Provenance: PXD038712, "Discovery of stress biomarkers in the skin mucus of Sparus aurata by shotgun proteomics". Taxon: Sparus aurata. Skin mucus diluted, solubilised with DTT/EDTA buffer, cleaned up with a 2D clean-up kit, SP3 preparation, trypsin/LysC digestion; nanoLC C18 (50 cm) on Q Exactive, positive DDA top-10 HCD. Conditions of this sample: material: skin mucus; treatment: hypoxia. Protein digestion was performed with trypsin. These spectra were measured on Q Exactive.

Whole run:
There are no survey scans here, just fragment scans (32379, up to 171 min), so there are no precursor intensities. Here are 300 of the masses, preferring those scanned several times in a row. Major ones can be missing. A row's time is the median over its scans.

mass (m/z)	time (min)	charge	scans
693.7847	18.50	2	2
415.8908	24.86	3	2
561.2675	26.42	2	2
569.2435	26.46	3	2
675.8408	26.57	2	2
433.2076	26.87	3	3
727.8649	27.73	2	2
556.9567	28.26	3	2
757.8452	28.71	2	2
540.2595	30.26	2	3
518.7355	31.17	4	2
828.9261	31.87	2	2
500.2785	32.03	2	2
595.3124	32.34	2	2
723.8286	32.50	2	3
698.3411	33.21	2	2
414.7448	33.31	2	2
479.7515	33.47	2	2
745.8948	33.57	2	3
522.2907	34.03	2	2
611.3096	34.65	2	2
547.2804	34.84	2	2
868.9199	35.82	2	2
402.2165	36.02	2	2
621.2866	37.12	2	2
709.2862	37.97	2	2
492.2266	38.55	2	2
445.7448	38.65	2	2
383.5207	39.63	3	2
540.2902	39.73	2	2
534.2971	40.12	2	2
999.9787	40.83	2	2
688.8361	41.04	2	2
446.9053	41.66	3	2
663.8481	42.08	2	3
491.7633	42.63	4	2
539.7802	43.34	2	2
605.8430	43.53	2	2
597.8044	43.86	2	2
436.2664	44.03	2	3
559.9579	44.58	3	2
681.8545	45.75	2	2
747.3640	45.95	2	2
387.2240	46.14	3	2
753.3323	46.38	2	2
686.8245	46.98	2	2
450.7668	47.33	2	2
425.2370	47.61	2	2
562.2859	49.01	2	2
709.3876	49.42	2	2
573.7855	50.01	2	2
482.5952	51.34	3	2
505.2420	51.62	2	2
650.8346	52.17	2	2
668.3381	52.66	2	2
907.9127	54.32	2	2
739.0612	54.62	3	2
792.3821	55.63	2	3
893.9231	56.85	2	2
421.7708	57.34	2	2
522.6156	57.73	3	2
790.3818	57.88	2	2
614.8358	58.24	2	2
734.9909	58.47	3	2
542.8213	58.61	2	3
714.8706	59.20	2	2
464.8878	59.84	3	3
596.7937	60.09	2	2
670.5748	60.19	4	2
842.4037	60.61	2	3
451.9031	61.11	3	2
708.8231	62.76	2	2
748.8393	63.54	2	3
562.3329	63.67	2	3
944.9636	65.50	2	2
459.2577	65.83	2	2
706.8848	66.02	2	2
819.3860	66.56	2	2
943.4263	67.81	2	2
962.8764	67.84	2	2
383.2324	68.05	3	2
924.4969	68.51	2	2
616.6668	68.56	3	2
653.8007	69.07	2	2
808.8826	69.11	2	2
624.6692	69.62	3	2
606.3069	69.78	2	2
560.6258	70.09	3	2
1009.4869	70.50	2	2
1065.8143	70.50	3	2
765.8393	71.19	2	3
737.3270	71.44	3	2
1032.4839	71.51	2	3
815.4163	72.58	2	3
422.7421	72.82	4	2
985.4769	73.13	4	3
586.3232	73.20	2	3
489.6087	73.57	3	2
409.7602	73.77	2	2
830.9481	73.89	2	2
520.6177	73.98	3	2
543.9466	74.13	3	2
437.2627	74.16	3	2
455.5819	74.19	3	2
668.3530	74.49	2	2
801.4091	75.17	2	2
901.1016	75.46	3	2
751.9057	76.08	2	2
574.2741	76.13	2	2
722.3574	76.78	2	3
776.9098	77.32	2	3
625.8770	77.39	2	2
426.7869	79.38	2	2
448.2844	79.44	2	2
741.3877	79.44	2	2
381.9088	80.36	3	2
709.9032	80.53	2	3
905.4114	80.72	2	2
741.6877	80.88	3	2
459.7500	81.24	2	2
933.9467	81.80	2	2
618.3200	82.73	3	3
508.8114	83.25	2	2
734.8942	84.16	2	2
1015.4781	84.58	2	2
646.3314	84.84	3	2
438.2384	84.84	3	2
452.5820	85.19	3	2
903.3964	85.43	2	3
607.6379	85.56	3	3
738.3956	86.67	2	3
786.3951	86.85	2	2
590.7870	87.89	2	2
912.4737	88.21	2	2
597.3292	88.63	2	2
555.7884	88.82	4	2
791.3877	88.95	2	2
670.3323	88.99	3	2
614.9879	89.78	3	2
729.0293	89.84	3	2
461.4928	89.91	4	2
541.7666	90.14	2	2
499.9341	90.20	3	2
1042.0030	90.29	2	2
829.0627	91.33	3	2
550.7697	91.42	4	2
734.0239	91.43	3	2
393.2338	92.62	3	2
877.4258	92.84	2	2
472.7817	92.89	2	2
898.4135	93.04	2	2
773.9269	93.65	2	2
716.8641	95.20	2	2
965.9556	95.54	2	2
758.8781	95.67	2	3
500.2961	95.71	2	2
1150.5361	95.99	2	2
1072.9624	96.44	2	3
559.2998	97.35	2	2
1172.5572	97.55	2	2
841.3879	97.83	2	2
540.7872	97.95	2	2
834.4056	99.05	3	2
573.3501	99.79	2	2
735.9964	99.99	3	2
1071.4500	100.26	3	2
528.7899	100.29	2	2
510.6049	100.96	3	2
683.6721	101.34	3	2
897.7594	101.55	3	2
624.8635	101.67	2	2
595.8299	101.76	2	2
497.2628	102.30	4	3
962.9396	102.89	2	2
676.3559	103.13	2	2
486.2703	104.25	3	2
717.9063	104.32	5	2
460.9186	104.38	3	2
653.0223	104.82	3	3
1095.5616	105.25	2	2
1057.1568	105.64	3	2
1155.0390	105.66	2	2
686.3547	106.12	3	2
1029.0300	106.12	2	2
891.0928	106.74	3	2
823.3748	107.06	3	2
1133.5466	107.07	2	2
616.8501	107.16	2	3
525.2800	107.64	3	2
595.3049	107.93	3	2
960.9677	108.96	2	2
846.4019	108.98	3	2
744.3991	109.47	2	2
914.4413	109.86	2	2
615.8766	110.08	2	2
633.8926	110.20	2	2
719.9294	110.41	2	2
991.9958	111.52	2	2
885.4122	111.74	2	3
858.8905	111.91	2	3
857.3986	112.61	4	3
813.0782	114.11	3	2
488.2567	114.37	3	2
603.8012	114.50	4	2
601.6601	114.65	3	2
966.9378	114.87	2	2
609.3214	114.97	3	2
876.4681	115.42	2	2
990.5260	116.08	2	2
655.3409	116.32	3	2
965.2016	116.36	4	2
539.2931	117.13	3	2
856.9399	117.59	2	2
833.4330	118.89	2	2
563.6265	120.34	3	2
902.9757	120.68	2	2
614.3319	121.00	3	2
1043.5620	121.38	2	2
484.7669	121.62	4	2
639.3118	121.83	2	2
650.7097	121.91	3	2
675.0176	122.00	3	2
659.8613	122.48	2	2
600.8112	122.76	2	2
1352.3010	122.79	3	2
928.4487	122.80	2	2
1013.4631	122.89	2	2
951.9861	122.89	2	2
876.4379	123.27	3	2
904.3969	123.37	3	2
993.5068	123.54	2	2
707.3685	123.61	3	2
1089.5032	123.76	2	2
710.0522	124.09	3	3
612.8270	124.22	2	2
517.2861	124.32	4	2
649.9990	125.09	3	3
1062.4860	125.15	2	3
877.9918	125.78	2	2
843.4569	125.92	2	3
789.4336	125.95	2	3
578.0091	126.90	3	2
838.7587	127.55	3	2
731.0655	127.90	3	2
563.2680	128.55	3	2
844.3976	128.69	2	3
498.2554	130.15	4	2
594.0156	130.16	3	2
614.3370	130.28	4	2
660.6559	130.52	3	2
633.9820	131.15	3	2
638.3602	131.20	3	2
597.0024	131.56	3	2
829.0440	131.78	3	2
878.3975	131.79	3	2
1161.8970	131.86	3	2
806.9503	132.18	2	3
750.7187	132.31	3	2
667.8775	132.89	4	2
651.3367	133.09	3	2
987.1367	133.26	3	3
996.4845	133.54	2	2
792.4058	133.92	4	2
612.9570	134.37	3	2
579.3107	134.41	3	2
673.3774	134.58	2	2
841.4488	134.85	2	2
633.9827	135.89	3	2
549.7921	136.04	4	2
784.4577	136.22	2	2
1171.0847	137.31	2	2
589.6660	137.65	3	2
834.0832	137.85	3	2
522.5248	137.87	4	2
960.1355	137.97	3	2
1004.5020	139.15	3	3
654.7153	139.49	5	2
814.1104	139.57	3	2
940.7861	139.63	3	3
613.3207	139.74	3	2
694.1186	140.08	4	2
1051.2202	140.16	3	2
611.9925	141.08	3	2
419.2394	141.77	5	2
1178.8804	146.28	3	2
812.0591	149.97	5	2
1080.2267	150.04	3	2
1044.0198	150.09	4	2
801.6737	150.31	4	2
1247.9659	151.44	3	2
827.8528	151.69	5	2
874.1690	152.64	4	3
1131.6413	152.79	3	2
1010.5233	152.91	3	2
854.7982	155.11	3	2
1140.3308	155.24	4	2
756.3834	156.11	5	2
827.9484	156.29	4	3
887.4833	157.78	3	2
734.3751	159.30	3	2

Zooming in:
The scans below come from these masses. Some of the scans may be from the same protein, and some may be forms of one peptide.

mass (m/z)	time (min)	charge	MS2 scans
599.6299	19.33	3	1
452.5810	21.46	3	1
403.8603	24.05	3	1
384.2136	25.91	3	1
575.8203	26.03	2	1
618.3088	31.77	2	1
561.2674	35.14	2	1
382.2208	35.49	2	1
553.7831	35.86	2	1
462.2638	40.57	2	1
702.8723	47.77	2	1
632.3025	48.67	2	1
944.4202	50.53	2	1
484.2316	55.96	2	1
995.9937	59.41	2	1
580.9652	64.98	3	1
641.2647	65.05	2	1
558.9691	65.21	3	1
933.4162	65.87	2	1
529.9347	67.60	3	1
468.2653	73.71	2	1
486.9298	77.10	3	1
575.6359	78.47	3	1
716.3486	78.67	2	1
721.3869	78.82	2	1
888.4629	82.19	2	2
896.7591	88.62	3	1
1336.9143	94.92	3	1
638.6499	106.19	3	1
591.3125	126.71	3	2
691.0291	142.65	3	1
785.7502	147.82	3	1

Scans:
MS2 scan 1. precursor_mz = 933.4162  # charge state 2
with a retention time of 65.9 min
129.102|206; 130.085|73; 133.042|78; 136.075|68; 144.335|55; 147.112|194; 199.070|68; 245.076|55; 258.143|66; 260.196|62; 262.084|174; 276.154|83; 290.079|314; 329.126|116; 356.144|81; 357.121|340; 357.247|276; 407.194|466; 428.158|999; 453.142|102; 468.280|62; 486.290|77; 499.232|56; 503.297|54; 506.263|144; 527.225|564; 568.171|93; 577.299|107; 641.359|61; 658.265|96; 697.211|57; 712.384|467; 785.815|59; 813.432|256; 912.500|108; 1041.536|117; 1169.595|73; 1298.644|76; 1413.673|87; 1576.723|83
Peak annotations: 147.112 (y1) | 260.196 (y2) | 357.247 (y3) | 486.290 (y4) | 712.384 (y6) | 813.432 (y7) | 912.500 (y8) | 1041.536 (y9) | 1169.595 (y10) | 1298.644 (y11) | 1413.673 (y12) | 1576.723 (y13) | 290.079 (b2) | 453.142 (b3) | 568.171 (b4) | 697.211 (b5) | 129.102 (y1-H2O) | 130.085 (y1-NH3) | 468.280 (y4-H2O) | 133.042 (a1) | 262.084 (a2) | 245.076 (int DE) | 356.144 (int PEE) | 136.075 (imm Y)
Possible peptides:
1. C(cam)EYDEQEVTPEEPLK	probable, 90%
From: Drebrin-like b (DBNL, A0A671YCF7)

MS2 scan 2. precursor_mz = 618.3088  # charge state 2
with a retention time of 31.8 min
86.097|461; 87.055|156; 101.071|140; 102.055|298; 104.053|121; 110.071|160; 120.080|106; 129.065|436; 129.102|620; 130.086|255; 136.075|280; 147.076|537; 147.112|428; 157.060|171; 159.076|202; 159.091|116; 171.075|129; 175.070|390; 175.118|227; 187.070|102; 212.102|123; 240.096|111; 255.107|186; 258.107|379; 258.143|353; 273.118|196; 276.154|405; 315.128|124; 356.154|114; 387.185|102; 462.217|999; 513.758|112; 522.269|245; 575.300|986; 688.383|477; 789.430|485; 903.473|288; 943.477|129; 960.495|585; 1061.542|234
Peak annotations: 147.112 (y1) | 276.154 (y2) | 462.217 (y4) | 575.300 (y5) | 688.383 (y6) | 789.430 (y7) | 903.473 (y8) | 960.495 (y9) | 1061.542 (y10) | 175.070 (b2) | 129.102 (y1-H2O) | 130.086 (y1-NH3) | 258.143 (y2-H2O) | 387.185 (y3-H2O) | 522.269 (y10-H2O 2+) | 157.060 (b2-H2O) | 258.107 (b3-H2O) | 315.128 (b4-H2O) | 147.076 (a2) | 159.076 (int TG) | 187.070 (int GE) | 255.107 (int TGN-H2O) | 273.118 (int TGN) | 86.097 (imm L/I) | 87.055 (imm N) | 102.055 (imm E)
Possible peptides:
1. SSTGNTILGEEK	confident, 99%
From: AIG1-type G domain-containing protein (A0A671X392)

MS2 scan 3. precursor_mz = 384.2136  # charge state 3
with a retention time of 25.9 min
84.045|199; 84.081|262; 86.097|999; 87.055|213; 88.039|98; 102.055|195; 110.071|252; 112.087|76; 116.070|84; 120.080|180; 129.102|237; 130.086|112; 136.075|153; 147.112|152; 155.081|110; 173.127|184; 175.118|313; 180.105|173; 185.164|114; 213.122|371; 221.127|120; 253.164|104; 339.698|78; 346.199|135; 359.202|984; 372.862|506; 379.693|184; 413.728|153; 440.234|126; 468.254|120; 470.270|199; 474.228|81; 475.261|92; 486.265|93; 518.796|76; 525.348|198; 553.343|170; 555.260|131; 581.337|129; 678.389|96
Peak annotations: 175.118 (y1) | 359.202 (y3) | 180.105 (y3 2+) | 474.228 (y4) | 413.728 (y7 2+) | 470.270 (y8 2+) | 518.796 (y9 2+) | 346.199 (y9 3+) | 87.055 (a1) | 468.254 (int RPVD) | 678.389 (int PLRPVD) | 86.097 (imm L/I) | 88.039 (imm D) | 112.087 (imm R-NH3)
Possible peptides:
1. NPLRPVDPSR	probable, 90%
From: Eukaryotic translation initiation factor 4 gamma, 1a (EIF4G1, A0A671UT41)

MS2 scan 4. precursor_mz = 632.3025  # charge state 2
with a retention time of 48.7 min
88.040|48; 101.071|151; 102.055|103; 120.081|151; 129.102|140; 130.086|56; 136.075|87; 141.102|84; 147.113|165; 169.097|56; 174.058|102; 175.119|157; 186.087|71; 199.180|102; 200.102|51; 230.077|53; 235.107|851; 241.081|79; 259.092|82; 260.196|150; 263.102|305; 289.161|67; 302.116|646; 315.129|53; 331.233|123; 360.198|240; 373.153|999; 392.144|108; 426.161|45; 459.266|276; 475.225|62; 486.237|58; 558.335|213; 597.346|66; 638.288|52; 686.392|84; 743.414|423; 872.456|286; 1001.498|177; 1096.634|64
Peak annotations: 175.119 (y1) | 289.161 (y2) | 360.198 (y3) | 459.266 (y4) | 558.335 (y5) | 686.392 (y6) | 743.414 (y7) | 872.456 (y8) | 1001.498 (y9) | 263.102 (b2) | 392.144 (b3) | 88.040 (a1) | 235.107 (a2) | 186.087 (int GQ) | 241.081 (int EE-H2O) | 259.092 (int EE) | 315.129 (int EGQ) | 101.071 (imm Q) | 102.055 (imm E) | 120.081 (imm F)
Possible peptides:
1. DFEEGQVVANR	confident, 99%
From: Tripartite motif containing 35-28 (trim35-28, A0A671WH86)

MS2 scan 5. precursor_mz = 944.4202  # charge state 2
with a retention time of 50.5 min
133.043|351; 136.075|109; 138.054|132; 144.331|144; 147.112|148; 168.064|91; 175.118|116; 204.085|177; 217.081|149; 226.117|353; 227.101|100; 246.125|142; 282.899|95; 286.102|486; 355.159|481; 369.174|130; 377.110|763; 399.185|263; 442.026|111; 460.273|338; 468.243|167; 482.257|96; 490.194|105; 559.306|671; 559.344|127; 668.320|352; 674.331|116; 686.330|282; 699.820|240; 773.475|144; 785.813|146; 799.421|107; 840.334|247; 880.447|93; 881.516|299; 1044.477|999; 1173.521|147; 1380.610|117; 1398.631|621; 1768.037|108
Peak annotations: 147.112 (y1) | 559.306 (y5) | 674.331 (y6) | 1044.477 (y10) | 1173.521 (y11) | 1398.631 (y13) | 699.820 (y13 2+) | 217.081 (b2) | 377.110 (b3) | 490.194 (b4) | 1380.610 (y13-H2O) | 226.117 (int PQ) | 227.101 (int EP) | 355.159 (int PQE) | 468.243 (int LPQE) | 133.043 (imm C(cam))
Possible peptides:
1. SEC(cam)LPQEPASDDPESVK	confident, 99%
From: FAS-associated factor 2 (FAF2, A0A671Z3C9)

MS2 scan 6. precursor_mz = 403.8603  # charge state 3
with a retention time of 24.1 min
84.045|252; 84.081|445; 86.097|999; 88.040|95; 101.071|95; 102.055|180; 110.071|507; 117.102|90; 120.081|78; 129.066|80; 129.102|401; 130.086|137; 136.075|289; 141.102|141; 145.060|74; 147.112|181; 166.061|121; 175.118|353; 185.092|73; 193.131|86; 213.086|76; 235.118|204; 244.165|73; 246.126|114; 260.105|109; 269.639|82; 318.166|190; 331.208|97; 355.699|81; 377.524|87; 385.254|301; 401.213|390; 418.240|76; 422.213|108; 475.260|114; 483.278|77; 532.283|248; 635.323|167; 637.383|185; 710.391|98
Peak annotations: 175.118 (y1) | 401.213 (y3) | 269.639 (y4 2+) | 635.323 (y5) | 318.166 (y5 2+) | 260.105 (b2) | 84.045 (imm E-H2O) | 86.097 (imm L/I) | 88.040 (imm D) | 102.055 (imm E) | 110.071 (imm H)
Possible peptides:
1. VC(cam)LSDPHPER	confident, 99%
From: Serrate RNA effector molecule homolog (Arabidopsis) (SRRT, A0A671W934)

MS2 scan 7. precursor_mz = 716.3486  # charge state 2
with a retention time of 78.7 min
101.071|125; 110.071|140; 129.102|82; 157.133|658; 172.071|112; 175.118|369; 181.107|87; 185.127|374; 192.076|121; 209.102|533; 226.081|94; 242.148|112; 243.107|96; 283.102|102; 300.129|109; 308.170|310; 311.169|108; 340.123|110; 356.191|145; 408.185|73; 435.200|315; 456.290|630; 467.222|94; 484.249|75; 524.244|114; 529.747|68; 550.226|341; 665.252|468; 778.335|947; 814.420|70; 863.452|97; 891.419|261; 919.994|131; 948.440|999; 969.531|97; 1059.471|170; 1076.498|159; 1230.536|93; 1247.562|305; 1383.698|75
Peak annotations: 175.118 (y1) | 435.200 (y3) | 550.226 (y4) | 665.252 (y5) | 778.335 (y6) | 891.419 (y7) | 948.440 (y8) | 1076.498 (y9) | 1247.562 (y11) | 185.127 (b2) | 242.148 (b3) | 356.191 (b4) | 484.249 (b5) | 1059.471 (y9-NH3) | 529.747 (y9-H2O 2+) | 1230.536 (y11-NH3) | 467.222 (b5-NH3) | 524.244 (b6-NH3) | 157.133 (a2) | 172.071 (int GN) | 243.107 (int NQ) | 300.129 (int GNQ) | 101.071 (imm Q)
Possible peptides:
1. ALGNQGIIDDMER	confident, 99%
From: UDP-N-acetylhexosamine pyrophosphorylase (UAP1, A0A671W0J6)

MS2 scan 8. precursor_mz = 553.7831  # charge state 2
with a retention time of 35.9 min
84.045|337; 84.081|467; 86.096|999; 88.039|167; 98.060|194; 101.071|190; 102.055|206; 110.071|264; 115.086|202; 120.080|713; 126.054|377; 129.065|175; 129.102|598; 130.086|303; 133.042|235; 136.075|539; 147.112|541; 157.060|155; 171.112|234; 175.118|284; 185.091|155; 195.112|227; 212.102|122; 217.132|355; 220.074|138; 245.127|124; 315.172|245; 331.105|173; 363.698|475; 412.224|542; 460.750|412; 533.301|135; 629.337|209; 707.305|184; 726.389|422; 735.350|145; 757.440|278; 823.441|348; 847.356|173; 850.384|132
Peak annotations: 175.118 (y1) | 629.337 (y5) | 315.172 (y5 2+) | 726.389 (y6) | 363.698 (y6 2+) | 823.441 (y7) | 412.224 (y7 2+) | 460.750 (y8 2+) | 88.039 (a1) | 136.075 (imm Y)
Possible peptides:
1. DAPPPPPPYR	probable, 85%
2. something unlisted	unlikely, 15%
From: WAS/WASL interacting protein family member 2 (WIPF2, A0A671TT95)

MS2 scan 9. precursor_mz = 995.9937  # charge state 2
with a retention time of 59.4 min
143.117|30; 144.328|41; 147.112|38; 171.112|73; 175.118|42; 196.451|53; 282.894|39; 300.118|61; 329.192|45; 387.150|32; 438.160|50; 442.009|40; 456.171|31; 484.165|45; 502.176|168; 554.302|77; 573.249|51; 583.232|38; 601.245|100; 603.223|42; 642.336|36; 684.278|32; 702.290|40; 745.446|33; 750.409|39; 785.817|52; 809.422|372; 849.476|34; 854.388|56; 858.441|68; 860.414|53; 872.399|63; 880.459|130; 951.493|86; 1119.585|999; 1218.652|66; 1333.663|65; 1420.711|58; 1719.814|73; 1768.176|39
Peak annotations: 175.118 (y1) | 329.192 (y3) | 554.302 (y5) | 809.422 (y8) | 880.459 (y9) | 951.493 (y10) | 1119.585 (y12) | 1218.652 (y13) | 1420.711 (y15) | 1719.814 (y18) | 860.414 (y18 2+) | 171.112 (b2) | 872.399 (b9) | 854.388 (b9-H2O) | 143.117 (a2) | 300.118 (int PSD) | 387.150 (int PSDS) | 502.176 (int PSDSD) | 601.245 (int PSDSDV)
Possible peptides:
1. GITPSDSDVPAAAPASPQPGR	confident, 99%
From: Drebrin-like b (DBNL, A0A671YCF7)

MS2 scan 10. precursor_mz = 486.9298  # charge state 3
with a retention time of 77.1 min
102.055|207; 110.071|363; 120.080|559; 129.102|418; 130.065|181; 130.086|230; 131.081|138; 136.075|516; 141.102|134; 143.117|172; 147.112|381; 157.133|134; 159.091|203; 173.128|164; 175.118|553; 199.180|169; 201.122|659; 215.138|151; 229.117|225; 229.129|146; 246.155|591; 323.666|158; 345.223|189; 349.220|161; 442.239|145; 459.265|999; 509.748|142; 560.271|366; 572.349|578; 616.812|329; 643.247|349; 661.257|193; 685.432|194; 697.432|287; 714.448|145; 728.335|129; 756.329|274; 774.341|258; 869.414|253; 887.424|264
Peak annotations: 175.118 (y1) | 246.155 (y2) | 345.223 (y3) | 459.265 (y4) | 572.349 (y5) | 685.432 (y6) | 661.257 (b5) | 774.341 (b6) | 887.424 (b7) | 229.129 (y2-NH3) | 442.239 (y4-NH3) | 643.247 (b5-H2O) | 756.329 (b6-H2O) | 869.414 (b7-H2O) | 102.055 (a1)
Possible peptides:
1. EMDREILINVAR	confident, 99%
From: Chaperonin containing TCP1, subunit 6A (zeta 1) (CCT6B, A0A671X5C7)

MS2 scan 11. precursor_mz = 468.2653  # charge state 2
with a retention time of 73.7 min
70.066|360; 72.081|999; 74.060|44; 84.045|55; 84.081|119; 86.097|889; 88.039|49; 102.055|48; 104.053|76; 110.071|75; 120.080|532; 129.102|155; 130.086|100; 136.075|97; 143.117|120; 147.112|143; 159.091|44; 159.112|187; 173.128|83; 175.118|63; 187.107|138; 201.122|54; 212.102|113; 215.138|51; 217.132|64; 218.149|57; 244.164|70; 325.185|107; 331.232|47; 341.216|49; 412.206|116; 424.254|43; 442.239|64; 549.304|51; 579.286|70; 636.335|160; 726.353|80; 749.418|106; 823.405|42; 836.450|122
Peak annotations: 147.112 (y1) | 218.149 (y2) | 331.232 (y3) | 549.304 (y5) | 636.335 (y6) | 749.418 (y7) | 836.450 (y8) | 187.107 (b2) | 129.102 (y1-H2O) | 130.086 (y1-NH3) | 201.122 (y2-NH3) | 159.112 (a2) | 72.081 (imm V) | 84.081 (imm K-NH3) | 86.097 (imm L/I) | 104.053 (imm M)
Possible peptides:
1. VSLSSMLAK	confident, 99%
From: Acyl-CoA thioesterase 9, tandem duplicate 1 (ACOT9, A0A671XFC5)

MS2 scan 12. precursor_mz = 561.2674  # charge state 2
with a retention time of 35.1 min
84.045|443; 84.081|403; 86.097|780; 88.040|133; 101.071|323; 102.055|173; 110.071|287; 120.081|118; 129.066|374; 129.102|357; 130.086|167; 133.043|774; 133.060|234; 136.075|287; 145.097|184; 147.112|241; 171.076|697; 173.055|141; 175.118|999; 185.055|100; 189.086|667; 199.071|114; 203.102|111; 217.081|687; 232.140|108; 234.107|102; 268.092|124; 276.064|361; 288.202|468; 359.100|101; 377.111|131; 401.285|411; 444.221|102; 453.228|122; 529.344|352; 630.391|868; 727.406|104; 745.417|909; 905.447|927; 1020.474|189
Peak annotations: 175.118 (y1) | 288.202 (y2) | 401.285 (y3) | 529.344 (y4) | 630.391 (y5) | 745.417 (y6) | 905.447 (y7) | 453.228 (y7 2+) | 1020.474 (y8) | 217.081 (b2) | 377.111 (b3) | 727.406 (y6-H2O) | 444.221 (y7-H2O 2+) | 199.071 (b2-H2O) | 359.100 (b3-H2O) | 189.086 (a2) | 276.064 (int DC(cam)) | 84.045 (imm Q-NH3) | 86.097 (imm L/I) | 88.040 (imm D) | 101.071 (imm Q) | 133.043 (imm C(cam))
Possible peptides:
1. TDC(cam)DTQLIR	confident, 99%
From: Chaperonin containing TCP1, subunit 6A (zeta 1) (CCT6B, A0A671X5C7)

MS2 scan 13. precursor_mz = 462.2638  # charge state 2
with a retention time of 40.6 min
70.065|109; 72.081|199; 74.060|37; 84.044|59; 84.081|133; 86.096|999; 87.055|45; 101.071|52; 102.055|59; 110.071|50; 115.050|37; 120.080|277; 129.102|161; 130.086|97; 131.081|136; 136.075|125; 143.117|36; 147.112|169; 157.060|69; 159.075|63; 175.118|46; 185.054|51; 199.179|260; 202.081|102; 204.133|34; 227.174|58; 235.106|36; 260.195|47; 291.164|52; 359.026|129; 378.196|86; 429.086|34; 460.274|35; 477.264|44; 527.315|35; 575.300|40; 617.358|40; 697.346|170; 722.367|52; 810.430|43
Peak annotations: 147.112 (y1) | 204.133 (y2) | 291.164 (y3) | 378.196 (y4) | 477.264 (y5) | 697.346 (y7) | 810.430 (y8) | 227.174 (b2) | 129.102 (y1-H2O) | 130.086 (y1-NH3) | 199.179 (a2) | 72.081 (imm V) | 84.081 (imm K-NH3) | 86.096 (imm L/I) | 136.075 (imm Y)
Possible peptides:
1. ILGYVSSGK	confident, 99%
From: aldehyde dehydrogenase (NAD(+)) (ALDH2, A0A671XID6)

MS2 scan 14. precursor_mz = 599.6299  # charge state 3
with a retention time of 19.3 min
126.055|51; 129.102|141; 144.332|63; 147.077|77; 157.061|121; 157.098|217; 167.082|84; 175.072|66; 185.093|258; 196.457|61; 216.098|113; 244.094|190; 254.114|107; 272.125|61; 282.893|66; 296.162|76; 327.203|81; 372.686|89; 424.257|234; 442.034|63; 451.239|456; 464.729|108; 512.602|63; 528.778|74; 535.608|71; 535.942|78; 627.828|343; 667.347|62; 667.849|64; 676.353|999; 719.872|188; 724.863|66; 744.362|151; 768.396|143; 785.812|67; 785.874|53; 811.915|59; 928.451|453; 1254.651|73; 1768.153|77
Peak annotations: 744.362 (y6) | 372.686 (y6 2+) | 928.451 (y8) | 464.729 (y8 2+) | 528.778 (y9 2+) | 1254.651 (y11) | 627.828 (y11 2+) | 676.353 (y12 2+) | 719.872 (y13 2+) | 768.396 (y14 2+) | 512.602 (y14 3+) | 811.915 (y15 2+) | 175.072 (b2) | 667.347 (y12-H2O 2+) | 157.061 (b2-H2O) | 244.094 (b3-H2O) | 147.077 (a2) | 157.098 (int SP-CO) | 167.082 (int SP-H2O) | 185.093 (int SP) | 254.114 (int SSP-H2O) | 272.125 (int SSP) | 296.162 (int PPT) | 327.203 (int PTK) | 424.257 (int PPTK) | 667.849 (y12-H2O 2+ isotope)
Possible peptides:
1. SSSPSPPTKPSPSEQQR	confident, 99%
From: WAS/WASL interacting protein family member 2 (WIPF2, A0A671TT95)

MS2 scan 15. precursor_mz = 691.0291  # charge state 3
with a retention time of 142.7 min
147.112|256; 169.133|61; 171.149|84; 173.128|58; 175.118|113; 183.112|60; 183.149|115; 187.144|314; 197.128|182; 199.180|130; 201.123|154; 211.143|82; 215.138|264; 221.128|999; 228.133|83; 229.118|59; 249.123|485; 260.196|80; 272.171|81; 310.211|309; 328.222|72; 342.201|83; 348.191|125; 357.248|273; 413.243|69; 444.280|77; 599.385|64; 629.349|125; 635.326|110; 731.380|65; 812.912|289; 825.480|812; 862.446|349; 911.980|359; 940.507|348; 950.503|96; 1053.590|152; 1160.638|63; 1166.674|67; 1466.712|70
Peak annotations: 147.112 (y1) | 260.196 (y2) | 357.248 (y3) | 444.280 (y4) | 731.380 (y12 2+) | 812.912 (y13 2+) | 862.446 (y14 2+) | 911.980 (y15 2+) | 249.123 (b2) | 348.191 (b3) | 221.128 (a2) | 183.149 (int PL-CO) | 201.123 (int EV-CO) | 211.143 (int PL) | 229.118 (int EV) | 342.201 (int EVL)
Possible peptides:
1. TFVVYEVLREDEFSPLK	confident, 99%
From: UDP-N-acetylhexosamine pyrophosphorylase (UAP1, A0A671W0J6)

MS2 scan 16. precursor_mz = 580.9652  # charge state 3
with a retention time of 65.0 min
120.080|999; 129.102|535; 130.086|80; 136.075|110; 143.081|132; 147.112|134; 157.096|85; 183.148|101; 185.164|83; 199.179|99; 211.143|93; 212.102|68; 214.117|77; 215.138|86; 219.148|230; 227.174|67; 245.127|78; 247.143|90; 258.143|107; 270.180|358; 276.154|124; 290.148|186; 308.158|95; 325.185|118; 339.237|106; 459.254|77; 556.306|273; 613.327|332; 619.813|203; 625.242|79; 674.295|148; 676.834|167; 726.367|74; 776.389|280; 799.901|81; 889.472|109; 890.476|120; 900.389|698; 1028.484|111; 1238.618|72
Peak annotations: 147.112 (y1) | 276.154 (y2) | 674.295 (y6) | 900.389 (y8) | 1028.484 (y9) | 1238.618 (y11) | 619.813 (y11 2+) | 676.834 (y12 2+) | 726.367 (y13 2+) | 799.901 (y14 2+) | 143.081 (b2) | 290.148 (b3) | 129.102 (y1-H2O) | 130.086 (y1-NH3) | 258.143 (y2-H2O) | 183.148 (int PL-CO) | 211.143 (int PL) | 212.102 (int NP) | 214.117 (int VN) | 219.148 (int FV-CO) | 247.143 (int FV) | 325.185 (int NPL) | 339.237 (int PLK) | 625.242 (int PEGPED) | 120.080 (imm F)
Possible peptides:
1. AAFVNPLKPEGPEDEK	confident, 99%
From: Acyl-CoA thioesterase 9, tandem duplicate 1 (ACOT9, A0A671XFC5)

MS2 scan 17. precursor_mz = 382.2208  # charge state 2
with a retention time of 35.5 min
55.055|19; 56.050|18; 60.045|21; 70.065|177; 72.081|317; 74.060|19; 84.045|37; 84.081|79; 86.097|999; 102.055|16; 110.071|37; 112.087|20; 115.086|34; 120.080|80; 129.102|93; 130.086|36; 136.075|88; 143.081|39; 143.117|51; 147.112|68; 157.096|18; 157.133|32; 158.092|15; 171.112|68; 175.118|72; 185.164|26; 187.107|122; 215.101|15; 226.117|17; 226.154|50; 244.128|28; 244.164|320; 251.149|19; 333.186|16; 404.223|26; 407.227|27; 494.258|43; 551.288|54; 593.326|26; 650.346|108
Peak annotations: 147.112 (y1) | 244.164 (y2) | 407.227 (y3) | 494.258 (y4) | 593.326 (y5) | 650.346 (y6) | 171.112 (b2) | 129.102 (y1-H2O) | 130.086 (y1-NH3) | 226.154 (y2-H2O) | 143.117 (a2) | 157.096 (int GV) | 187.107 (int VS) | 226.117 (int GVS-H2O) | 244.128 (int GVS) | 60.045 (imm S) | 70.065 (imm P) | 72.081 (imm V) | 84.081 (imm K-NH3) | 86.097 (imm L/I) | 136.075 (imm Y)
Possible peptides:
1. LGVSYPK	confident, 99%
From: UDP-N-acetylhexosamine pyrophosphorylase (UAP1, A0A671W0J6)

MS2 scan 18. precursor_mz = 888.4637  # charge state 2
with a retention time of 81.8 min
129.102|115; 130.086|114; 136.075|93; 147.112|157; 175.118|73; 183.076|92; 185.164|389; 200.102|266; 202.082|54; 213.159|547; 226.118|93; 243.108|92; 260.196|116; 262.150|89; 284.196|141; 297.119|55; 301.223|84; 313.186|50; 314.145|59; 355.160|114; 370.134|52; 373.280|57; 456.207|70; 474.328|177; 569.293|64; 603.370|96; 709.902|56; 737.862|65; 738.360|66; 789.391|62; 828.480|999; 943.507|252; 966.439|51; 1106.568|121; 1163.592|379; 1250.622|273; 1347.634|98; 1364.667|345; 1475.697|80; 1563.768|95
Peak annotations: 147.112 (y1) | 260.196 (y2) | 373.280 (y3) | 474.328 (y4) | 603.370 (y5) | 828.480 (y7) | 943.507 (y8) | 1106.568 (y9) | 1163.592 (y10) | 1250.622 (y11) | 1364.667 (y12) | 1563.768 (y14) | 213.159 (b2) | 284.196 (b3) | 129.102 (y1-H2O) | 130.086 (y1-NH3) | 1347.634 (y12-NH3) | 1475.697 (y13-NH3) | 737.862 (y13-H2O 2+) | 185.164 (a2) | 200.102 (int AQ) | 202.082 (int NS) | 226.118 (int PQ) | 243.108 (int QN) | 313.186 (int LAQ) | 314.145 (int AQN) | 355.160 (int PQE) | 456.207 (int PQET) | 569.293 (int PQETL) | 136.075 (imm Y) | 738.360 (y13-H2O 2+ isotope)
Possible peptides:
1. VLAQNSGYDPQETLLK	confident, 99%
From: Chaperonin containing TCP1, subunit 6A (zeta 1) (CCT6B, A0A671X5C7)

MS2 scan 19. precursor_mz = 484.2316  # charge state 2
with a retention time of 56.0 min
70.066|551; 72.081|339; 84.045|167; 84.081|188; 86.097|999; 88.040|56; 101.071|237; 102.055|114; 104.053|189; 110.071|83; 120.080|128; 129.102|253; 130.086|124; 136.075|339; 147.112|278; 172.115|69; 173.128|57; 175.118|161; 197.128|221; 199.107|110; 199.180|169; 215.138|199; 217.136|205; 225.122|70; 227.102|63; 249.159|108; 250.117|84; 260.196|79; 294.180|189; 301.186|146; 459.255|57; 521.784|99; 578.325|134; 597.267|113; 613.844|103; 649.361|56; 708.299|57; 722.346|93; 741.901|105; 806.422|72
Peak annotations: 147.112 (y1) | 294.180 (y2) | 597.267 (y5) | 129.102 (y1-H2O) | 130.086 (y1-NH3) | 708.299 (y6-NH3) | 225.122 (b2-H2O) | 102.055 (a1) | 215.138 (a2) | 84.045 (imm E-H2O) | 84.081 (imm K-NH3) | 86.097 (imm L/I) | 88.040 (imm D) | 101.071 (imm Q) | 104.053 (imm M) | 120.080 (imm F)
Possible peptides:
1. ELQGMDFK	probable, 90%
From: UDP-N-acetylhexosamine pyrophosphorylase (UAP1, A0A671W0J6)

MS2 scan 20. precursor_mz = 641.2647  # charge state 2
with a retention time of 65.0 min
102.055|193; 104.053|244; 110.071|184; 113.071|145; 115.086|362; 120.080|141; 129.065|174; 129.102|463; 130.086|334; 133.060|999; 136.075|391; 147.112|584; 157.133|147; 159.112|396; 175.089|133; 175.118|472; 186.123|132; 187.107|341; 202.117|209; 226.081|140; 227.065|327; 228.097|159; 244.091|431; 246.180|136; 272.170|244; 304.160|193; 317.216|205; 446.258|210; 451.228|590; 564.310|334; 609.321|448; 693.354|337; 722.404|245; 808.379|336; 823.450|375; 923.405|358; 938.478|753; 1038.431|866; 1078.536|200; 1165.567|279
Peak annotations: 175.118 (y1) | 304.160 (y2) | 451.228 (y3) | 564.310 (y4) | 693.354 (y5) | 808.379 (y6) | 923.405 (y7) | 1038.431 (y8) | 244.091 (b2) | 226.081 (b2-H2O) | 227.065 (b2-NH3) | 102.055 (imm E) | 120.080 (imm F)
Possible peptides:
1. DQDDDEIFER	confident, 99%
From: Eukaryotic translation initiation factor 4 gamma, 1a (EIF4G1, A0A671UT41)

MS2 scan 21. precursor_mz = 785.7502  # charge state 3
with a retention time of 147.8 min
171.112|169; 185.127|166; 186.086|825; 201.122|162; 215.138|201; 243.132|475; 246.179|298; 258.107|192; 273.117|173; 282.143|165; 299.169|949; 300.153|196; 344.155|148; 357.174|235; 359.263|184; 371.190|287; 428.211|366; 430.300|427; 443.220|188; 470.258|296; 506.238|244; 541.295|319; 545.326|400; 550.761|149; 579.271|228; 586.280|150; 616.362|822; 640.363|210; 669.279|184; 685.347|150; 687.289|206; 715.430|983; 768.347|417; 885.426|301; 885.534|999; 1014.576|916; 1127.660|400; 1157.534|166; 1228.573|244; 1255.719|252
Peak annotations: 246.179 (y2) | 359.263 (y3) | 430.300 (y4) | 545.326 (y5) | 616.362 (y6) | 715.430 (y7) | 885.534 (y9) | 1014.576 (y10) | 1127.660 (y11) | 1255.719 (y13) | 186.086 (b2) | 299.169 (b3) | 428.211 (b4) | 687.289 (b7) | 885.426 (b9) | 1157.534 (b13) | 1228.573 (b14) | 282.143 (b3-NH3) | 669.279 (b7-H2O) | 768.347 (b8-H2O) | 171.112 (int VA) | 185.127 (int AI) | 215.138 (int IE-CO) | 243.132 (int IE) | 258.107 (int ADA) | 273.117 (int SGAG) | 300.153 (int EVA) | 357.174 (int AVAD) | 371.190 (int GALE)
Possible peptides:
1. NAIEDGSVVSGAGALEVAVADALVK	confident, 99%
From: Chaperonin containing TCP1, subunit 6A (zeta 1) (CCT6B, A0A671X5C7)

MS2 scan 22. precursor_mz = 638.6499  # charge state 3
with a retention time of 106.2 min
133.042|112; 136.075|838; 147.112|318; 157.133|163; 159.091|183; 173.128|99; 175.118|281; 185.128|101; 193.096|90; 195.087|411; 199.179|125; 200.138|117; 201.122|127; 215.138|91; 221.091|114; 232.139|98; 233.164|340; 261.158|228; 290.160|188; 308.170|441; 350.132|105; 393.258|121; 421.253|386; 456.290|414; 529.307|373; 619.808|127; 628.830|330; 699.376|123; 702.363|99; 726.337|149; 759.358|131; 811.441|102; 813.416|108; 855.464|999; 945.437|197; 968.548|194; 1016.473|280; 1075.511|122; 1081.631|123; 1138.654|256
Peak annotations: 175.118 (y1) | 456.290 (y4) | 699.376 (y6) | 813.416 (y7) | 1075.511 (y9) | 726.337 (b7)
Possible peptides:
1. SPNEANLIDFNNEPLAR	probable, 90%
From: Protein transport protein sec16 (SEC16A, A0A671XI42)
Looks chimeric with: HGLIPNLLGEGR, charge 2, m/z 638.36; its peaks: 195.087 (b2) | 232.139 (y2) | 308.170 (b3) | 421.253 (b4) | 855.464 (y8) | 968.548 (y9) | 1081.631 (y10) | 1138.654 (y11)

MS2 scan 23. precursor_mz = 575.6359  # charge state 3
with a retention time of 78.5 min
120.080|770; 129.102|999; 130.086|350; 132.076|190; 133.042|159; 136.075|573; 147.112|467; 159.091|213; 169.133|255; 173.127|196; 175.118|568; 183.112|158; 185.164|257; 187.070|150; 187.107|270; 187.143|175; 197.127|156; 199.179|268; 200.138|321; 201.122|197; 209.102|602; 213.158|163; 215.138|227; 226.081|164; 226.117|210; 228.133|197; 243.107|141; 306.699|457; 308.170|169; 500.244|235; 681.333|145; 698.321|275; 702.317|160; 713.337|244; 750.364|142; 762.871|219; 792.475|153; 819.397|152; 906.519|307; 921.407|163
Peak annotations: 147.112 (y1) | 819.397 (y7) | 681.333 (y12 2+) | 500.244 (y13 3+) | 906.519 (b8) | 129.102 (y1-H2O) | 130.086 (y1-NH3) | 199.179 (a2) | 159.091 (imm W)
Possible peptides:
1. LIHALDDKGDLWSNK	possible, 60%
2. something unlisted	possible, 40%
From: Serrate RNA effector molecule homolog (Arabidopsis) (SRRT, A0A671W934), if the peptide is right

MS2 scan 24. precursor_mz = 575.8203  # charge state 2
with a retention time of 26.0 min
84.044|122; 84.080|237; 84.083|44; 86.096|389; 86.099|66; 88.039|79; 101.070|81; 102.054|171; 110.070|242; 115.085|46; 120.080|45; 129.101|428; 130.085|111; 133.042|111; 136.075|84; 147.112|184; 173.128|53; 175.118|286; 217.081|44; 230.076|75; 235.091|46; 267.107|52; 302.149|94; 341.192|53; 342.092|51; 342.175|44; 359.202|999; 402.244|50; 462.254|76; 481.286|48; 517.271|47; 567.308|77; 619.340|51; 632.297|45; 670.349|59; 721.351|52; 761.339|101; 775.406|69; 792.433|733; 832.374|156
Peak annotations: 175.118 (y1) | 359.202 (y3) | 670.349 (y6) | 481.286 (b4) | 792.433 (b7) | 341.192 (y3-H2O) | 342.175 (y3-NH3) | 775.406 (b7-NH3) | 567.308 (parent-NH3 2+) | 86.096 (imm L/I) | 88.039 (imm D)
Possible peptides:
1. NPLRPVDPSR	probable, 90%
From: Eukaryotic translation initiation factor 4 gamma, 1a (EIF4G1, A0A671UT41)

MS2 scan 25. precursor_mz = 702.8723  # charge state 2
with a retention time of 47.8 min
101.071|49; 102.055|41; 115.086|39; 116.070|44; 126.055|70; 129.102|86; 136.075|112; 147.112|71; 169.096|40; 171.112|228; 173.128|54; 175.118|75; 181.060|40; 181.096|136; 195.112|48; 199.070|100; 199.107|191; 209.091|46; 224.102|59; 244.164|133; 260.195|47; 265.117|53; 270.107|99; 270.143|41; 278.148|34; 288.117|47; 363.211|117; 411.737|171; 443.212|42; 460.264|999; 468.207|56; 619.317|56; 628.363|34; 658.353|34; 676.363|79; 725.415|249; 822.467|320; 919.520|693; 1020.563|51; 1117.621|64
Peak annotations: 147.112 (y1) | 244.164 (y2) | 628.363 (y6) | 725.415 (y7) | 363.211 (y7 2+) | 822.467 (y8) | 411.737 (y8 2+) | 919.520 (y9) | 460.264 (y9 2+) | 1020.563 (y10) | 1117.621 (y11) | 288.117 (b3) | 129.102 (y1-H2O) | 199.070 (b2-H2O) | 270.107 (b3-H2O) | 468.207 (b5-H2O) | 102.055 (a1) | 169.096 (int AP) | 171.112 (int PT-CO) | 181.096 (int PT-H2O) | 195.112 (int PP) | 199.107 (int PT) | 270.143 (int APT)
Possible peptides:
1. ESAPTPPPPSSLPK	confident, 99%
From: Eukaryotic translation initiation factor 4 gamma, 1a (EIF4G1, A0A671UT41)

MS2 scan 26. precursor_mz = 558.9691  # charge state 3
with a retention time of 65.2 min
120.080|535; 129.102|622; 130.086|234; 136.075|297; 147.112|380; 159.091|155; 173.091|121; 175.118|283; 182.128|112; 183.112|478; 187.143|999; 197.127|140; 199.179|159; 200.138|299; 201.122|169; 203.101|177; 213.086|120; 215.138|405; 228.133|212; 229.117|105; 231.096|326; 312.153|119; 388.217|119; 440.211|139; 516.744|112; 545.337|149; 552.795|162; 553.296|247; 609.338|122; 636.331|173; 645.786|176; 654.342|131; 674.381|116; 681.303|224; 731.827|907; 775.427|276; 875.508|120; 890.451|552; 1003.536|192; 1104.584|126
Peak annotations: 147.112 (y1) | 545.337 (y4) | 674.381 (y5) | 775.427 (y6) | 388.217 (y6 2+) | 890.451 (y7) | 1003.536 (y8) | 1104.584 (y9) | 552.795 (y9 2+) | 609.338 (y10 2+) | 228.133 (b2) | 129.102 (y1-H2O) | 130.086 (y1-NH3) | 312.153 (b3-NH3) | 440.211 (b4-H2O) | 654.342 (b6-H2O) | 200.138 (a2)
Possible peptides:
1. QVTELTIDTEERLK	confident, 99%
From: Eukaryotic translation initiation factor 4 gamma, 1a (EIF4G1, A0A671UT41)

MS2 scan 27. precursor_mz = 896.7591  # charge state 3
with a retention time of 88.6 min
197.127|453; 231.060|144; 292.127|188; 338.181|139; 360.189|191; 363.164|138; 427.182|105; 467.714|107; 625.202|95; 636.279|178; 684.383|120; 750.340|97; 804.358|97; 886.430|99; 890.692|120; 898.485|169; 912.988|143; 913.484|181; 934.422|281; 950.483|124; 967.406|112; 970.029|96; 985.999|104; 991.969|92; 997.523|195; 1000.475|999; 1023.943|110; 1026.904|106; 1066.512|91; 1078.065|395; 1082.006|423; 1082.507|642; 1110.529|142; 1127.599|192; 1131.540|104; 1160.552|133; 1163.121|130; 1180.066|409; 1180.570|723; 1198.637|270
Peak annotations: 338.181 (y2) | 750.340 (y6) | 934.422 (y8) | 467.714 (y8 2+) | 886.430 (y16 2+) | 1000.475 (y18 2+) | 1082.006 (y19 2+) | 1131.540 (y20 2+) | 1180.066 (y21 2+) | 231.060 (b2) | 427.182 (b4) | 991.969 (y18-NH3 2+) | 360.189 (int PVY) | 1082.507 (y19 2+ isotope) | 1180.570 (y21 2+ isotope)
Possible peptides:
1. DDVPVYPMPRPSTTPTPSPEGEYR	probable, 90%
From: Caspase 9, apoptosis-related cysteine peptidase (CASP9, A0A671TZI4)

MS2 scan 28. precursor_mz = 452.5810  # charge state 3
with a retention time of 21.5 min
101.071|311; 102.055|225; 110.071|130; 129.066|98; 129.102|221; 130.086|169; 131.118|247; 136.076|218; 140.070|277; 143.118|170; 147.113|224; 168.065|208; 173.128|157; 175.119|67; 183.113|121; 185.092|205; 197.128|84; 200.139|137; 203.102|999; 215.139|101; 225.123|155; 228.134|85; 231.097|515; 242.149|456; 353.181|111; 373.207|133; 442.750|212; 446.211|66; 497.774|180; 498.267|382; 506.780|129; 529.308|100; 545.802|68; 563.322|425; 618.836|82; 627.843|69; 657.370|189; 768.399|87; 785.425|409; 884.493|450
Peak annotations: 147.113 (y1) | 373.207 (y3) | 529.308 (y4) | 657.370 (y5) | 785.425 (y6) | 884.493 (y7) | 442.750 (y7 2+) | 506.780 (y8 2+) | 563.322 (y9 2+) | 627.843 (y10 2+) | 231.097 (b2) | 129.102 (y1-H2O) | 130.086 (y1-NH3) | 768.399 (y6-NH3) | 497.774 (y8-H2O 2+) | 498.267 (y8-NH3 2+) | 618.836 (y10-H2O 2+) | 203.102 (a2) | 200.139 (int QV-CO) | 228.134 (int QV) | 242.149 (int LQ) | 101.071 (imm Q) | 102.055 (imm E)
Possible peptides:
1. TELQVQQRPEK	confident, 99%
From: Tripartite motif containing 35-28 (trim35-28, A0A671WH86)

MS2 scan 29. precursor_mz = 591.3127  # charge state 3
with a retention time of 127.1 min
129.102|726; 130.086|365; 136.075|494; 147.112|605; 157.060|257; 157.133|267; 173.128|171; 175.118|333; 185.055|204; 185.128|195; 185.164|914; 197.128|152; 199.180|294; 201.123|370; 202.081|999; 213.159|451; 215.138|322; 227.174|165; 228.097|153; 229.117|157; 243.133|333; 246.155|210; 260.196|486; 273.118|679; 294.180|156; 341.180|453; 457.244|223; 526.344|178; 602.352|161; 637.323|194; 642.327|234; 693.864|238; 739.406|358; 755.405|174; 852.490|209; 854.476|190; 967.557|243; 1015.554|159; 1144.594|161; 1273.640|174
Peak annotations: 147.112 (y1) | 260.196 (y2) | 602.352 (y5) | 739.406 (y6) | 852.490 (y7) | 1015.554 (y8) | 1144.594 (y9) | 1273.640 (y10) | 637.323 (y10 2+) | 693.864 (y11 2+) | 202.081 (b2) | 273.118 (b3) | 642.327 (b11 2+) | 129.102 (y1-H2O) | 130.086 (y1-NH3) | 185.055 (b2-NH3) | 157.133 (int AI-CO) | 185.128 (int AI) | 199.180 (int II-CO) | 201.123 (int DL-CO) | 215.138 (int IE-CO) | 227.174 (int II) | 229.117 (int DL) | 243.133 (int IE) | 136.075 (imm Y)
Possible peptides:
1. SNAIIEEYLHINDLK	confident, 99%
From: Eukaryotic translation initiation factor 4 gamma, 1a (EIF4G1, A0A671UT41)

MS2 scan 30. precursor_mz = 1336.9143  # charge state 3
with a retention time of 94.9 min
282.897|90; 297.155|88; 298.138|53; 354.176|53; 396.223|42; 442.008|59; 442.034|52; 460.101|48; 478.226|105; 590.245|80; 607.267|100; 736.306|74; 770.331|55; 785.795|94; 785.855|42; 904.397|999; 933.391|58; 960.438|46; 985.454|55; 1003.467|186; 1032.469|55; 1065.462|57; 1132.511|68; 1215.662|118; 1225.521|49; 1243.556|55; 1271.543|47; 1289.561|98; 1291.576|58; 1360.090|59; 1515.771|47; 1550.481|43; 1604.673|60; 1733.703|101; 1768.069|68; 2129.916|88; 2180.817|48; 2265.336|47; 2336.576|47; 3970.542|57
Peak annotations: 478.226 (y4) | 607.267 (y5) | 736.306 (y6) | 904.397 (y8) | 1003.467 (y9) | 1132.511 (y10) | 1604.673 (y14) | 1733.703 (y15) | 2129.916 (y19) | 1065.462 (y19 2+) | 1360.090 (y24 2+) | 770.331 (b8) | 933.391 (b9) | 1032.469 (b10) | 1289.561 (b12) | 590.245 (y5-NH3) | 985.454 (y9-H2O) | 1271.543 (b12-H2O) | 298.138 (int EAP) | 354.176 (int PAAN)
Possible peptides:
1. EEAPAANSYVQEPAYEEPAQ(deam)VEENNDEVPAEETSDR isolated at M+1	likely, 75%
2. EEAPAANSYVQEPAYEEPAQVEENNDEVPAEETSDR isolated at M+2	unlikely, 10%
3. something unlisted	unlikely, 15%
From: Drebrin-like b (DBNL, A0A671YCF7)

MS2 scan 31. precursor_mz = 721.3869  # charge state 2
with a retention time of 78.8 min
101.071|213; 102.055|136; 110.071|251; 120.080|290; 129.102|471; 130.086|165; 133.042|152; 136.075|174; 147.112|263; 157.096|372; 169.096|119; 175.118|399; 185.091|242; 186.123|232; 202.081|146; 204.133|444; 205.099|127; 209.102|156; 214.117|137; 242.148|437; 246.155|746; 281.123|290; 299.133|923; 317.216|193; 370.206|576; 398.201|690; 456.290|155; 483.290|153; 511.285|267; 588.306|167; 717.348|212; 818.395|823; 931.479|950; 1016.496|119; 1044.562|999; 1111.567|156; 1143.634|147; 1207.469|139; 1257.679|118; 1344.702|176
Peak annotations: 175.118 (y1) | 246.155 (y2) | 588.306 (y5) | 717.348 (y6) | 818.395 (y7) | 931.479 (y8) | 1044.562 (y9) | 1143.634 (y10) | 1257.679 (y11) | 1344.702 (y12) | 185.091 (b2) | 299.133 (b3) | 398.201 (b4) | 511.285 (b5) | 281.123 (b3-H2O) | 157.096 (a2) | 370.206 (a4) | 483.290 (a5) | 186.123 (int NV-CO) | 202.081 (int SN) | 214.117 (int NV) | 102.055 (imm E)
Possible peptides:
1. PSNVLLTENLDAR	confident, 99%
From: Receptor-interacting serine/threonine-protein kinase 3-like (LOC115586810, A0A671YB67)

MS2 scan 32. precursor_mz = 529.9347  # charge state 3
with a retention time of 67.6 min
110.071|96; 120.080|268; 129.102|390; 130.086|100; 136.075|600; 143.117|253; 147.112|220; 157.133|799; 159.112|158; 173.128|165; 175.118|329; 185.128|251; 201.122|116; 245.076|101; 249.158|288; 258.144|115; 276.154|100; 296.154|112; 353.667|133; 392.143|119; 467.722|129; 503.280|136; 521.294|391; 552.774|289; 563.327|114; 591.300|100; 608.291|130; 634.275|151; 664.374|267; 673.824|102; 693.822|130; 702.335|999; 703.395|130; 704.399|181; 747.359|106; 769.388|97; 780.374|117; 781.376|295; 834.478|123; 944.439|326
Relative to scan 7, the neutral mass is about 156.10 Da heavier. Recurring here: that scan's b2 and y1. Moved by the same mass: that scan's y3 to 591.300 (y4 here).
Peak annotations: 175.118 (y1) | 591.300 (y4) | 296.154 (y4 2+) | 353.667 (y5 2+) | 467.722 (y7 2+) | 552.774 (y9 2+) | 673.824 (y11 2+) | 702.335 (y12 2+) | 185.128 (b2) | 608.291 (y10-NH3 2+) | 693.822 (y12-NH3 2+) | 157.133 (a2)
Possible peptides:
1. ALGNQGIIDDMERR	confident, 99%
From: UDP-N-acetylhexosamine pyrophosphorylase (UAP1, A0A671W0J6)

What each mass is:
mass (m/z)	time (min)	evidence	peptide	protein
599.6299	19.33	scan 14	SSSPSPPTKPSPSEQQR	WIPF2
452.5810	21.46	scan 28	TELQVQQRPEK	trim35-28
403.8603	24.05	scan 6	VC(cam)LSDPHPER	SRRT
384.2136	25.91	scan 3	NPLRPVDPSR	EIF4G1
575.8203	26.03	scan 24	NPLRPVDPSR	EIF4G1
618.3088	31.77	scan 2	SSTGNTILGEEK	AIG1-type G domain-containing protein (A0A671X392)
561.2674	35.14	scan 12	TDC(cam)DTQLIR	CCT6B
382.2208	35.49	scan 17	LGVSYPK	UAP1
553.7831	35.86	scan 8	DAPPPPPPYR	WIPF2
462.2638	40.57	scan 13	ILGYVSSGK	ALDH2
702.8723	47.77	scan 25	ESAPTPPPPSSLPK	EIF4G1
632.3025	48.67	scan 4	DFEEGQVVANR	trim35-28
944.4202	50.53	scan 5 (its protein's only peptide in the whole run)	SEC(cam)LPQEPASDDPESVK	FAF2 (rests on one peptide)
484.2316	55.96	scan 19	ELQGMDFK	UAP1
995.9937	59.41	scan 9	GITPSDSDVPAAAPASPQPGR	DBNL
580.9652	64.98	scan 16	AAFVNPLKPEGPEDEK	ACOT9
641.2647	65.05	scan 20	DQDDDEIFER	EIF4G1
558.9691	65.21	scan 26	QVTELTIDTEERLK	EIF4G1
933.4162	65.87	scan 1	C(cam)EYDEQEVTPEEPLK	DBNL
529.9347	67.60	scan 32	ALGNQGIIDDMERR	UAP1
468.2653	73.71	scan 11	VSLSSMLAK	ACOT9
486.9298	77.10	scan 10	EMDREILINVAR	CCT6B
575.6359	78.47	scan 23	LIHALDDKGDLWSNK (uncertain)	SRRT, if the peptide is right
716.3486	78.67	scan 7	ALGNQGIIDDMER	UAP1
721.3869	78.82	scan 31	PSNVLLTENLDAR	Receptor-interacting serine/threonine-protein kinase 3-like (A0A671YB67)
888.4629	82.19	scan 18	VLAQNSGYDPQETLLK	CCT6B
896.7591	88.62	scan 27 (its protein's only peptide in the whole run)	DDVPVYPMPRPSTTPTPSPEGEYR	CASP9 (rests on one peptide)
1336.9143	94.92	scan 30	EEAPAANSYVQEPAYEEPAQ(deam)VEENNDEVPAEETSDR isolated at M+1 (uncertain)	DBNL
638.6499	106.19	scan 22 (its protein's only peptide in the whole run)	SPNEANLIDFNNEPLAR	SEC16A (rests on one peptide)
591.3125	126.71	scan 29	SNAIIEEYLHINDLK	EIF4G1
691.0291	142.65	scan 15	TFVVYEVLREDEFSPLK	UAP1
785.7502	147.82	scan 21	NAIEDGSVVSGAGALEVAVADALVK	CCT6B

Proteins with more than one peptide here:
- Scans 1, 9 and 30: 3 peptides of Drebrin-like b (DBNL, A0A671YCF7). These scans cover residues 301-321 and 369-419 of its 476 residues.
- Scans 3, 20, 24, 25, 26 and 29: 5 peptides of Eukaryotic translation initiation factor 4 gamma, 1a (EIF4G1, A0A671UT41). These scans cover residues 785-794, 910-923, 982-991, 1410-1423 and 1435-1449 of its 1791 residues.
- Scans 4 and 28: 2 peptides of Tripartite motif containing 35-28 (trim35-28, A0A671WH86). These scans cover residues 62-72 and 406-416 of its 475 residues.
- Scans 7, 15, 17, 19 and 32: 5 peptides of UDP-N-acetylhexosamine pyrophosphorylase (UAP1, A0A671W0J6). These scans cover residues 38-45, 117-123, 230-243 and 396-412 of its 524 residues.
- Scans 8 and 14: 2 peptides of WAS/WASL interacting protein family member 2 (WIPF2, A0A671TT95). These scans cover residues 93-109 and 295-304 of its 412 residues.
- Scans 10, 12, 18 and 21: 4 peptides of Chaperonin containing TCP1, subunit 6A (zeta 1) (CCT6B, A0A671X5C7). These scans cover residues 155-166, 213-221, 413-437 and 463-478 of its 544 residues.
- Scans 11 and 16: 2 peptides of Acyl-CoA thioesterase 9, tandem duplicate 1 (ACOT9, A0A671XFC5). These scans cover residues 71-79 and 219-234 of its 434 residues.